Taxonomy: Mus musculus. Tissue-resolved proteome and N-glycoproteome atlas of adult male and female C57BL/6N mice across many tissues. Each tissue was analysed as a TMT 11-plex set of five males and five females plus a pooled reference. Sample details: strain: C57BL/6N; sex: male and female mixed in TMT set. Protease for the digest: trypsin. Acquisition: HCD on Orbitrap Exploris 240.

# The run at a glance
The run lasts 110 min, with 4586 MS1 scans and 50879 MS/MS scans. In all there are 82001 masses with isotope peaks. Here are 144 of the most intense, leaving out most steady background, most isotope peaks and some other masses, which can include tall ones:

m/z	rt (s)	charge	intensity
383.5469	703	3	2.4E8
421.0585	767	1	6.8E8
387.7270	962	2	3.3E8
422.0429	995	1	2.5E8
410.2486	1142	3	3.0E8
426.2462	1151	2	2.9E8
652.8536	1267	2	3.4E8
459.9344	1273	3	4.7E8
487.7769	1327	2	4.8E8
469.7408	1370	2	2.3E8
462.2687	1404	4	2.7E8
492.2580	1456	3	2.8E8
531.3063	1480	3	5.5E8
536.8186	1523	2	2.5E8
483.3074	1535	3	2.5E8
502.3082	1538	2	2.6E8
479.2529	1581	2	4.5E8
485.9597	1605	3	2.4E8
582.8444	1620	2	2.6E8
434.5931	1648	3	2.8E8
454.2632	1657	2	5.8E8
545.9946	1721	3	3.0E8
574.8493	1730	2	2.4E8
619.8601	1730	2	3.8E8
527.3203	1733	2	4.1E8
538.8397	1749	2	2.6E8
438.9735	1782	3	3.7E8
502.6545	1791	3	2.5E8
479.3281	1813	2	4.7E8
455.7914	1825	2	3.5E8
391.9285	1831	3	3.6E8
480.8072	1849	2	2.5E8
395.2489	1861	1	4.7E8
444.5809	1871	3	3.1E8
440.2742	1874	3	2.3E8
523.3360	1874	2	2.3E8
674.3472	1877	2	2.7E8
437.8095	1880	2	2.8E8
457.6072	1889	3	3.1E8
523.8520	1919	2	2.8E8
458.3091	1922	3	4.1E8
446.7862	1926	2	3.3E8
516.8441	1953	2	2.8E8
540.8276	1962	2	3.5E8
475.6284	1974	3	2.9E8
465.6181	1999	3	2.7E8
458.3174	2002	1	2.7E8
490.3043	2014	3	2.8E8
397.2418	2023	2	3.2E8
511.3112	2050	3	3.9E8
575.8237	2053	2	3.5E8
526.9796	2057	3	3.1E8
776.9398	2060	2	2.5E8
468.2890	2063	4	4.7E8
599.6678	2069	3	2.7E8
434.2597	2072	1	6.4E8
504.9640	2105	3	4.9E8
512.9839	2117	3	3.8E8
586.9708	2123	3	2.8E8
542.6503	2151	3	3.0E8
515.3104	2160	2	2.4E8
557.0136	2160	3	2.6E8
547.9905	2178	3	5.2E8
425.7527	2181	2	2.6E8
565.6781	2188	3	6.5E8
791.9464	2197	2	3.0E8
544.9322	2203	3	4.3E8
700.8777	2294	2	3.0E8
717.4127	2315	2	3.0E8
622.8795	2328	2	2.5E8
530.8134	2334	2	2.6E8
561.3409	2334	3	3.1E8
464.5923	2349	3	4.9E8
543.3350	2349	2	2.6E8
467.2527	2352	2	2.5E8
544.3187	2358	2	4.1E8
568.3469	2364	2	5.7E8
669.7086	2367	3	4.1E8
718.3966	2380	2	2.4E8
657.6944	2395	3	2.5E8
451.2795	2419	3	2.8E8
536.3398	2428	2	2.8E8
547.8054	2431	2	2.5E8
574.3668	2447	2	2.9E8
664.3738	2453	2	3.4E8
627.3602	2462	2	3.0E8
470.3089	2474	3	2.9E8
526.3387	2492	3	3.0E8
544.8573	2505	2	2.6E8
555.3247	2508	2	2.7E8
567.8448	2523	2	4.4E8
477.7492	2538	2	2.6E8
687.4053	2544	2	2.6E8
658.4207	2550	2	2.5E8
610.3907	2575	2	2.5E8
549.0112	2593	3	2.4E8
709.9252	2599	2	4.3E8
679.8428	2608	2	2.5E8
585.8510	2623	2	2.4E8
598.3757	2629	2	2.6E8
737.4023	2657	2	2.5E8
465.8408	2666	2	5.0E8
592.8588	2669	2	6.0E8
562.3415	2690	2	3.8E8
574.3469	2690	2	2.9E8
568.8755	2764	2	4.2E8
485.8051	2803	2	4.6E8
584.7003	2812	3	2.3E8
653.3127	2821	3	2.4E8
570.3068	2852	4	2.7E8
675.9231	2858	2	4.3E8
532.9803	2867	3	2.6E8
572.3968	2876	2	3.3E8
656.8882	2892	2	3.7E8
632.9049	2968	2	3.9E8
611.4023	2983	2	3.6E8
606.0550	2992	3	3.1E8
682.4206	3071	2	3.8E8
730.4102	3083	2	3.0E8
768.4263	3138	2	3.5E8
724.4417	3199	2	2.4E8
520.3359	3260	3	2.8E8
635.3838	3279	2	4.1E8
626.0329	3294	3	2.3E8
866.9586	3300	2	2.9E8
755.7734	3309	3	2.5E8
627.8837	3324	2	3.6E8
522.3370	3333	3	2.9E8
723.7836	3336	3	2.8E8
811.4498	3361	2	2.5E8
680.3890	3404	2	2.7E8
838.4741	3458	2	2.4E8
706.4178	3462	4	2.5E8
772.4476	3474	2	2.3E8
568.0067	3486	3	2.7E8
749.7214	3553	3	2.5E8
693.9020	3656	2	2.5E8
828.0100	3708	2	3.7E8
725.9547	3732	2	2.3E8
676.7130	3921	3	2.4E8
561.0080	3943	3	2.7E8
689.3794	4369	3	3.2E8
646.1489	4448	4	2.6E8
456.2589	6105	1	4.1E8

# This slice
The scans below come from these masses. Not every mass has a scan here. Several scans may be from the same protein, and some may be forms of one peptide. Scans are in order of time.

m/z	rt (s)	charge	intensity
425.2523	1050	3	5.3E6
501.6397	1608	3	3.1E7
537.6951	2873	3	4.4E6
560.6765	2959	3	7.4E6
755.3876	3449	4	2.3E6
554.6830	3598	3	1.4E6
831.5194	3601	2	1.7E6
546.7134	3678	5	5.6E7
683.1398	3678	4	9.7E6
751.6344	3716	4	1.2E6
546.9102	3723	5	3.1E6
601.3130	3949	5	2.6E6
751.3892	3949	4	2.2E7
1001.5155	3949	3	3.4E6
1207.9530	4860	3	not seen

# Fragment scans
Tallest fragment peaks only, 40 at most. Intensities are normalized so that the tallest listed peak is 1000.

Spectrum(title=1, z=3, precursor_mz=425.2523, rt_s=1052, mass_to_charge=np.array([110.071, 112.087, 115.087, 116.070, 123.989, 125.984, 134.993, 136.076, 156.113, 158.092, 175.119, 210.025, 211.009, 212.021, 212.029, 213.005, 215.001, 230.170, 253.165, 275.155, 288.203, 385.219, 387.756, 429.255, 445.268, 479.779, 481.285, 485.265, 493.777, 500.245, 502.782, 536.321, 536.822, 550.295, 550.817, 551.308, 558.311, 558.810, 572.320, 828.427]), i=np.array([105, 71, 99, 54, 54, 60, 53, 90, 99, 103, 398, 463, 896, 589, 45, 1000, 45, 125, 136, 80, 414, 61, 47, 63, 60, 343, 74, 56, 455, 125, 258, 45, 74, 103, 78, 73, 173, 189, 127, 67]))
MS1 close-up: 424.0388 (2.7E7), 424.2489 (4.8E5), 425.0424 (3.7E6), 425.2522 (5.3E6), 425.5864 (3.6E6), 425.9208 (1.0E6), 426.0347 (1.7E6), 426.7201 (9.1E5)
Annotated peaks: R-NH3 immonium (112.087); y1-NH3+ (158.092); y1+ (175.119); intact tag (230.170); b2-NH3+ (253.165); y2+ (288.203); b3+ (385.219); y4++ (387.756); b5++ (429.255); y5++ (445.268); b6-NH3++ (485.265); b6++ (493.777); b4+ (500.245); y6++ (502.782); y7-NH3++ (572.320)
Candidate: LRDDK(tmt)ELR (99%)

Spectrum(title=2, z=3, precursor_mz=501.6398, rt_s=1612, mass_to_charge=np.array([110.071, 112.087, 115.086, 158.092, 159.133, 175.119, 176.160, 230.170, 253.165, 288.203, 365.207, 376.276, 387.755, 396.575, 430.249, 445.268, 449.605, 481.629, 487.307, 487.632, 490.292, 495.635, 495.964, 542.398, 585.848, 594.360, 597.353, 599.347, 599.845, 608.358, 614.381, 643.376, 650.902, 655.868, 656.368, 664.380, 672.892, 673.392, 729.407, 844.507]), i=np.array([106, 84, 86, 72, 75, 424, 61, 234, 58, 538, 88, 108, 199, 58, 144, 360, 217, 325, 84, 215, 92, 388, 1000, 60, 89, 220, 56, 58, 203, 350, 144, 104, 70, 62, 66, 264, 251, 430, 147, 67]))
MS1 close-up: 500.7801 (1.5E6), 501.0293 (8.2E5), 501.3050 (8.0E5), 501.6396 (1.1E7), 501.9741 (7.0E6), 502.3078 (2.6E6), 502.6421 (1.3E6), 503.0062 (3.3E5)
Compared with scan 1, this peptide measures about 229.16 Da heavier. Shared peaks include scan 1's y1+, y2+, y4++ and y5++. Moved by the same mass, divided by the ion's charge: scan 1's b3+ to 614.381, b4+ to 729.407, b6++ to 608.358.
Annotated peaks: R-NH3 immonium (112.087); y1-NH3+ (158.092); y1+ (175.119); intact tag (230.170); y2+ (288.203); b4++ (365.207); y4++ (387.755); y5++ (445.268); int. K(tmt)E (487.307); prec-H2O+++ (495.635); prec-NH3+++ (495.964); b3-NH3+ (597.353); b6-H2O++ (599.347); b6-NH3++ (599.845); b6++ (608.358); b3+ (614.381); b4+ (729.407)
Candidate: (tmt)-LRDDK(tmt)ELR (99%)

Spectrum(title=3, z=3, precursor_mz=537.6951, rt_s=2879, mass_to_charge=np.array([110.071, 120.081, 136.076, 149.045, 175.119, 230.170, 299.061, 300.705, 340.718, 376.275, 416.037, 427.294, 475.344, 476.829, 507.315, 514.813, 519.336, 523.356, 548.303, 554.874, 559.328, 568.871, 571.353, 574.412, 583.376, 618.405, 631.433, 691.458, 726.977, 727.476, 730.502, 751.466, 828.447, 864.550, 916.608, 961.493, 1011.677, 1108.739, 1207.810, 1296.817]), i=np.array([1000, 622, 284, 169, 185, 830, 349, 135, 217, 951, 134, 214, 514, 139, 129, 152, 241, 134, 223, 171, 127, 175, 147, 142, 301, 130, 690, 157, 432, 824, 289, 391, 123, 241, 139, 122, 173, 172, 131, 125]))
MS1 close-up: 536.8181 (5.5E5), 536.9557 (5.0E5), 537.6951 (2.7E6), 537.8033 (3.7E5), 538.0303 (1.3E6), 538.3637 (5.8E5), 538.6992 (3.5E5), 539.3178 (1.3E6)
Annotated peaks: intact tag (230.170); b3++ (300.705); b4-NH3++ (340.718); y1+ (376.275); y2+ (475.344); b8++ (519.336); b9++ (568.871); y3+ (574.412); b3-NH3+ (583.376); b10++ (618.405); y4+ (631.433); y5+ (730.502); b5-NH3+ (751.466); b6-NH3+ (864.550); y8+ (1011.677)
Candidate: (tmt)-TLRPALVGVVK(tmt) (99%)

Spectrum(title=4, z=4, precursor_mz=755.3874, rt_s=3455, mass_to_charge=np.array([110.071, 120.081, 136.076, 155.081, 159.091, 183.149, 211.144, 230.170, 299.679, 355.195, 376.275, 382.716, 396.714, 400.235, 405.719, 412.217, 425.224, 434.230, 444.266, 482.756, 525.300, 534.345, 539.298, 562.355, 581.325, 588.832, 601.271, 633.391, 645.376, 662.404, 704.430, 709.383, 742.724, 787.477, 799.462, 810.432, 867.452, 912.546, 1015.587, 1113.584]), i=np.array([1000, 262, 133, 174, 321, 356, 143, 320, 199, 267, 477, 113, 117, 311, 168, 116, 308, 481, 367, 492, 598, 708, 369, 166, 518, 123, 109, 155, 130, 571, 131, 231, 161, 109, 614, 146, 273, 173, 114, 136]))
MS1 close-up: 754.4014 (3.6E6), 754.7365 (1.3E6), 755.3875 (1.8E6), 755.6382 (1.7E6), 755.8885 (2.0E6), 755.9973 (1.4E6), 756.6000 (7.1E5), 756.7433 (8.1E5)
Annotated peaks: H immonium (110.071); F immonium (120.081); W immonium (159.091); intact tag (230.170); y1+ (376.275); y2+ (562.355); y3+ (633.391); y4+ (704.430)
Candidate: (tmt)-HQHVFDETTLNNFM(ox)GLGQAAWK(tmt) (60%)
Likely also present: (tmt)-VDHQTGPIVWGEPGTNGQHAFYQLIHQGTK(tmt) (5+), giving b2+ (444.266); y3+ (534.345); b3+ (581.325); y4+ (662.404); b4+ (709.383); y5+ (799.462); b5+ (810.432); b6+ (867.452); y6+ (912.546)

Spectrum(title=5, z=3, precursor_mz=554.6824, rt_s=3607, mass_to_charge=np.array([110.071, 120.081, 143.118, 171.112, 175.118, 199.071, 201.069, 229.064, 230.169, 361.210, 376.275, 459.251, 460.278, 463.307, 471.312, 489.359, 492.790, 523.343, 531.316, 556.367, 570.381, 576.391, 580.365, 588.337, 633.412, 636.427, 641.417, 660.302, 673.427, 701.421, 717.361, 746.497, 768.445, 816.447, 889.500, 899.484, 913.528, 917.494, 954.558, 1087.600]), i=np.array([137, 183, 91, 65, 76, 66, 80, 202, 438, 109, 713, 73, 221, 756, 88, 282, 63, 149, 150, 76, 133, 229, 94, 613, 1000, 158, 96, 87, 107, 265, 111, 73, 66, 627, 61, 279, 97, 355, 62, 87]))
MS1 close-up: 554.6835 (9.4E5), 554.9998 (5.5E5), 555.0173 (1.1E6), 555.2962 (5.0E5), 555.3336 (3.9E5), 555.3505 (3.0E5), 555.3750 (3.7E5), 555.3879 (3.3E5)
Annotated peaks: F immonium (120.081); intact tag (230.169); y1+ (376.275); b2+ (471.312); y2+ (489.359); b3+ (570.381); y3+ (636.427); b4+ (641.417); b7+ (913.528)
Candidate: (tmt)-QIVAGTNLFIK(tmt) (99%)

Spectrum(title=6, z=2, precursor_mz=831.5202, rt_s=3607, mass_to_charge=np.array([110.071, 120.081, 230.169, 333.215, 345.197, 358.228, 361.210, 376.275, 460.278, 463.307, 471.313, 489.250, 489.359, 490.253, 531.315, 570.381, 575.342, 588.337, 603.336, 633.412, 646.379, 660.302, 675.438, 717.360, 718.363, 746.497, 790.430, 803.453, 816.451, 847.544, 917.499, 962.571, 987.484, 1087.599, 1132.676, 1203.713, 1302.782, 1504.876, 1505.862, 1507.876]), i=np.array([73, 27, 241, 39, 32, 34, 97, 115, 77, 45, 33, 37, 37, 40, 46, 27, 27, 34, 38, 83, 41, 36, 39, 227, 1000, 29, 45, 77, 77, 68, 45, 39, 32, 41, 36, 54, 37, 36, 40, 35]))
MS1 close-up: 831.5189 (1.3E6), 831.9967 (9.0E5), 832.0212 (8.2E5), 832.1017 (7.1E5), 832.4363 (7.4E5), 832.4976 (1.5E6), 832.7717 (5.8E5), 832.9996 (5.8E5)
The same neutral mass as scan 5, at another charge and at about the same time. Recurring here: that scan's b2+, b3+, y1+ and y2+.
Annotated peaks: F immonium (120.081); intact tag (230.169); b1+ (358.228); y1+ (376.275); b2+ (471.313); y2+ (489.359); b3+ (570.381)
Candidate: (tmt)-QIVAGTNLFIK(tmt) (90%)

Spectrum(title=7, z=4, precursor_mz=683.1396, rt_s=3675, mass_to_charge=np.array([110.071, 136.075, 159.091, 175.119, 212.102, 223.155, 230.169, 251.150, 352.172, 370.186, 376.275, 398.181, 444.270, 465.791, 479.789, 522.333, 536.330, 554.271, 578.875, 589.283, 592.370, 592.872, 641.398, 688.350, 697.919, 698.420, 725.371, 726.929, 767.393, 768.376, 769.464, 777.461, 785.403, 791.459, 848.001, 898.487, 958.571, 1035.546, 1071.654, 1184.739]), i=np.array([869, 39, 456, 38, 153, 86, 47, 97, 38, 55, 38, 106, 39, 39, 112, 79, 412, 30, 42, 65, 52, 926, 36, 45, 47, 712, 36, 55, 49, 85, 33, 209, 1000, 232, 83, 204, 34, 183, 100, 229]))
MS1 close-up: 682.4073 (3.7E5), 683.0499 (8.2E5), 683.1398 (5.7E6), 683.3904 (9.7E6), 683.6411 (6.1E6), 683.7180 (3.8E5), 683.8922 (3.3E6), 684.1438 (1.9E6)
Annotated peaks: H immonium (110.071); Y immonium (136.075); W immonium (159.091); y1+ (175.119); int. PN (212.102); int. LH-CO (223.155); intact tag (230.169); int. LH (251.150); y3-NH3+ (352.172); int. PNW (398.181); b4++ (444.270); b5++ (479.789); b6++ (536.330); int. PVGYH (554.271); y5+ (589.283); b7++ (592.872); b8++ (641.398); y6+ (688.350); b9++ (698.420); y7-NH3+ (768.376); y7+ (785.403); b10++ (791.459); b11++ (848.001); y8+ (898.487); b5+ (958.571); y9+ (1035.546); b6+ (1071.654); b7+ (1184.739)
Candidate: (tmt)-GK(tmt)ENALLPNWLHLPVGYHGR (99%)

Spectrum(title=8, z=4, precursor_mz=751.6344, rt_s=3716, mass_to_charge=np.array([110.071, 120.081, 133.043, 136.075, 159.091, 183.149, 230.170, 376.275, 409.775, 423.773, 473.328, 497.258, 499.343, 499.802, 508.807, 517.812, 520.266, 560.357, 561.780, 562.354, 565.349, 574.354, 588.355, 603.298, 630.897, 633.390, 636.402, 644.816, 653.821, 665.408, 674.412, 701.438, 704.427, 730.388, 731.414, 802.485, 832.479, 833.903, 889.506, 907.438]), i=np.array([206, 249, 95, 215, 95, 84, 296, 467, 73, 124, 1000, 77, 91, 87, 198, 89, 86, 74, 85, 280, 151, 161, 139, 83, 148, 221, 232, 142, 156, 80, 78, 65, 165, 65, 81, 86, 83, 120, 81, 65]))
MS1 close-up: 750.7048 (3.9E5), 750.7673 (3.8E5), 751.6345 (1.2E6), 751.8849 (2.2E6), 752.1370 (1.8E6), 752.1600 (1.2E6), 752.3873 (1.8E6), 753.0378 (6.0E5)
Annotated peaks: H immonium (110.071); F immonium (120.081); W immonium (159.091); intact tag (230.170); y1+ (376.275); b6++ (497.258); b7++ (561.780); y2+ (562.354); b8-H2O++ (603.298); y3+ (633.390); b9-H2O++ (653.821); y4+ (704.427); b4+ (731.414); y5+ (832.479); b12++ (833.903); y6+ (889.506); b13++ (907.438)
Candidate: (tmt)-HQHVFDETTLNN(deam)FMGLGQAAWK(tmt) (55%); or (tmt)-HQHVFDETTLN(deam)NFMGLGQAAWK(tmt) (40%)
Too few site-determining ions to place the modification firmly.

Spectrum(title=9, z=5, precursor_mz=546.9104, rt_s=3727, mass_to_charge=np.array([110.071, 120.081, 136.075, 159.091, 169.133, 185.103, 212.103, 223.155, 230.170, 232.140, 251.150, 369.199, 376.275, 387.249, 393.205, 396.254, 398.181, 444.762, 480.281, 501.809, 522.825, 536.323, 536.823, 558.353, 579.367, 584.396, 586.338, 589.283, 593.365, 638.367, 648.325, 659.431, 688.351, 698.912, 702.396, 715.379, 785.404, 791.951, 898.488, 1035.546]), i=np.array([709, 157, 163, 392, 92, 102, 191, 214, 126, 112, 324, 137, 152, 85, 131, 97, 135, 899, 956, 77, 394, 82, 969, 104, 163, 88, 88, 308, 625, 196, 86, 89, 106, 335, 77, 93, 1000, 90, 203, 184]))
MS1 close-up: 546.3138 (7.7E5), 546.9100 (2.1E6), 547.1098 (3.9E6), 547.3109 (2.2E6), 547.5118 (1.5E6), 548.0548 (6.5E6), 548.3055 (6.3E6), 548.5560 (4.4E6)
Against scan 7, the neutral mass is about 0.99 Da heavier. The peaks in common include that scan's y5+, y6+, y7+, y8+ and y9+. Shifted by that mass, divided by the ion's charge: scan 7's b4++ to 444.762, b5++ to 480.281, b6++ to 536.823, b7++ to 593.365, b9++ to 698.912.
Annotated peaks: H immonium (110.071); Y immonium (136.075); W immonium (159.091); y3++ (185.103); int. PN (212.103); int. LH-CO (223.155); intact tag (230.170); y2+ (232.140); int. LH (251.150); y3+ (369.199); b3++ (387.249); y7++ (393.205); int. PNW (398.181); b4++ (444.762); b5++ (480.281); b6++ (536.823); y5+ (589.283); b7++ (593.365); int. PNWLH (648.325); y6+ (688.351); b9++ (698.912); y7+ (785.404); b10++ (791.951); y8+ (898.488); y9+ (1035.546)
Candidate: (tmt)-GK(tmt)EN(deam)ALLPNWLHLPVGYHGR (98%)

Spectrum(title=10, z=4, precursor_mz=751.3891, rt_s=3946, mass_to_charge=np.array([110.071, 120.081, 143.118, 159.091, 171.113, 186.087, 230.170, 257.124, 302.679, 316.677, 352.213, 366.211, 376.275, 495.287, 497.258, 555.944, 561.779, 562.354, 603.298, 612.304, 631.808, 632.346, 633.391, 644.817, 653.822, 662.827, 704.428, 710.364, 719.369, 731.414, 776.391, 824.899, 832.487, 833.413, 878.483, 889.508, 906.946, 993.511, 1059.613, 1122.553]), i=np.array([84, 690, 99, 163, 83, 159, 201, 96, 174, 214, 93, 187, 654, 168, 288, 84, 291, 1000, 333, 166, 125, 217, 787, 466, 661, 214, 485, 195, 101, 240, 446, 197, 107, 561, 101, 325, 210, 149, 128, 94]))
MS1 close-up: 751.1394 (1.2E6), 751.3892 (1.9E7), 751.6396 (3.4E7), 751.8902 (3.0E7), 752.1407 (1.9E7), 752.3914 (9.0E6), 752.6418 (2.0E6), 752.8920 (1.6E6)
Annotated peaks: H immonium (110.071); F immonium (120.081); int. GL-CO (143.118); W immonium (159.091); int. GL (171.113); int. GQ (186.087); intact tag (230.170); int. GQA (257.124); b3++ (316.677); b4++ (366.211); y1+ (376.275); b2+ (495.287); b6++ (497.258); b12+++ (555.944); b7++ (561.779); y2+ (562.354); b8-H2O++ (603.298); b8++ (612.304); b3+ (632.346); y3+ (633.391); b9-H2O++ (653.822); b9++ (662.827); y4+ (704.428); b10-H2O++ (710.364); b10++ (719.369); b4+ (731.414); b11++ (776.391); b12-NH3++ (824.899); y5+ (832.487); b12++ (833.413); b5+ (878.483); y6+ (889.508); b13++ (906.946); b6+ (993.511); y8+ (1059.613); b7+ (1122.553)
Candidate: (tmt)-HQHVFDETTLNNFMGLGQAAWK(tmt) (99%)

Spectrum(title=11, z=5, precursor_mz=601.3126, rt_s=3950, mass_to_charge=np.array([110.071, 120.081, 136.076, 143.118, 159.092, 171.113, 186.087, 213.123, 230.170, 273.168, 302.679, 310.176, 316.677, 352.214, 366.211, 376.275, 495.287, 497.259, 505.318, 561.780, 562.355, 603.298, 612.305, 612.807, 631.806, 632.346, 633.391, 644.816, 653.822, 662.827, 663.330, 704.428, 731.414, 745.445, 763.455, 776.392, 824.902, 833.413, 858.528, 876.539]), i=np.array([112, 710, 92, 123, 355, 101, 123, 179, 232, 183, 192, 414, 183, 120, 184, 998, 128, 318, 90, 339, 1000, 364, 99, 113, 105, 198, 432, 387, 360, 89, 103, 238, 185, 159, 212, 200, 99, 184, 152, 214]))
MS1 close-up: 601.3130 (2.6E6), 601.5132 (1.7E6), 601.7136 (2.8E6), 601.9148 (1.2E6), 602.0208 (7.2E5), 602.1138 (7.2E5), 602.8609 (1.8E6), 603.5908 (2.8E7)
The same neutral mass as scan 10, in a different charge state and at about the same time. Shared peaks include scan 10's b8++, b9++, b11++, b12++, y1+, y2+, y3+ and y4+.
Annotated peaks: H immonium (110.071); F immonium (120.081); int. GL-CO (143.118); W immonium (159.092); int. GL (171.113); int. GQ (186.087); intact tag (230.170); y2-NH3++ (273.168); b3++ (316.677); b4++ (366.211); y1+ (376.275); b2+ (495.287); b6++ (497.259); b7++ (561.780); y2+ (562.355); b8-H2O++ (603.298); b8++ (612.305); b8++ iso1 (612.807); b3+ (632.346); y3+ (633.391); b9-H2O++ (653.822); b9++ (662.827); b9++ iso1 (663.330); y4+ (704.428); b4+ (731.414); b11++ (776.392); b12-NH3++ (824.902); b12++ (833.413)
Candidate: (tmt)-HQHVFDETTLNNFMGLGQAAWK(tmt) (99%)

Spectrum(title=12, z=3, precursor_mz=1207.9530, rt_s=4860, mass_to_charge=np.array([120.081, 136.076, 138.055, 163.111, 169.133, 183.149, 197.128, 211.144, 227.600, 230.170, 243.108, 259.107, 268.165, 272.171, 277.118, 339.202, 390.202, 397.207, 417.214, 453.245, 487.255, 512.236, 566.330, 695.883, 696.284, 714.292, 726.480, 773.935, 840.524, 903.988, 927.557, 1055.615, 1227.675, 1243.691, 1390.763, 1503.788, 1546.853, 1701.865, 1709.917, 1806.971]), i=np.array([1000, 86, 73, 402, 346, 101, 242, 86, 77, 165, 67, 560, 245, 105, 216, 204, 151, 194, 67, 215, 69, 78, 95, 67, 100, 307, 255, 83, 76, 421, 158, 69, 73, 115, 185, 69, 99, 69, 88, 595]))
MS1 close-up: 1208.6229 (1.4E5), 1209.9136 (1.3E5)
Annotated peaks: F immonium (120.081); Y immonium (136.076); int. PV-CO (169.133); int. IP-CO (183.149); int. PV (197.128); int. IP (211.144); intact tag (230.170); int. QN (243.108); b2-H2O+ (259.107); int. PVA (268.165); y2+ (272.171); b2+ (277.118); int. PIQ (339.202); b3+ (390.202); int. PVAE (397.207); int. PYGV (417.214); int. PIQN (453.245); b4+ (487.255); int. PVAED (512.236); int. PIQNL (566.330); y10++ (695.883); y4+ (726.480); y12++ (773.935); y5+ (840.524); y14++ (903.988); y6+ (927.557); y7+ (1055.615); y9+ (1243.691); y10+ (1390.763); y12+ (1546.853); y13+ (1709.917); y14+ (1806.971)
Candidate: (ac)-SFIPVAEDSDFPIQNLPYGVFSTQSNPK(tmt)PR (90%)

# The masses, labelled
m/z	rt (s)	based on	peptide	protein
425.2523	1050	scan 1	LRDDK(tmt)ELR	Fah
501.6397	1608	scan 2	(tmt)-LRDDK(tmt)ELR	Fah
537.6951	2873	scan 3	(tmt)-TLRPALVGVVK(tmt)	Grpel1
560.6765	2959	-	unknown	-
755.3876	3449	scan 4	(tmt)-HQHVFDETTLNNFM(ox)GLGQAAWK(tmt) (uncertain)	Fah, if the peptide is right
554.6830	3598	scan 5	(tmt)-QIVAGTNLFIK(tmt)	Cstb
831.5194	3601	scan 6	(tmt)-QIVAGTNLFIK(tmt)	Cstb
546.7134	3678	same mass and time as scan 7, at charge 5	(tmt)-GK(tmt)ENALLPNWLHLPVGYHGR	Fah
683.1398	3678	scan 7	(tmt)-GK(tmt)ENALLPNWLHLPVGYHGR	Fah
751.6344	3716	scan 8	(tmt)-HQHVFDETTLNN(deam)FMGLGQAAWK(tmt) (site uncertain)	Fah
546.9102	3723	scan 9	(tmt)-GK(tmt)EN(deam)ALLPNWLHLPVGYHGR	Fah
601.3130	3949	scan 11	(tmt)-HQHVFDETTLNNFMGLGQAAWK(tmt)	Fah
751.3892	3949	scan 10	(tmt)-HQHVFDETTLNNFMGLGQAAWK(tmt)	Fah
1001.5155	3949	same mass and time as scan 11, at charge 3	(tmt)-HQHVFDETTLNNFMGLGQAAWK(tmt)	Fah
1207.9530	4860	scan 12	(ac)-SFIPVAEDSDFPIQNLPYGVFSTQSNPK(tmt)PR	Fah

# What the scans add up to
- Scans 1, 2, 7, 8, 9, 10, 11 and 12: 4 peptides of Fumarylacetoacetase (Fah, P35505). These scans cover residues 2-31, 58-79, 96-103 and 143-162 of its 419 residues. Scan 4 may belong here too.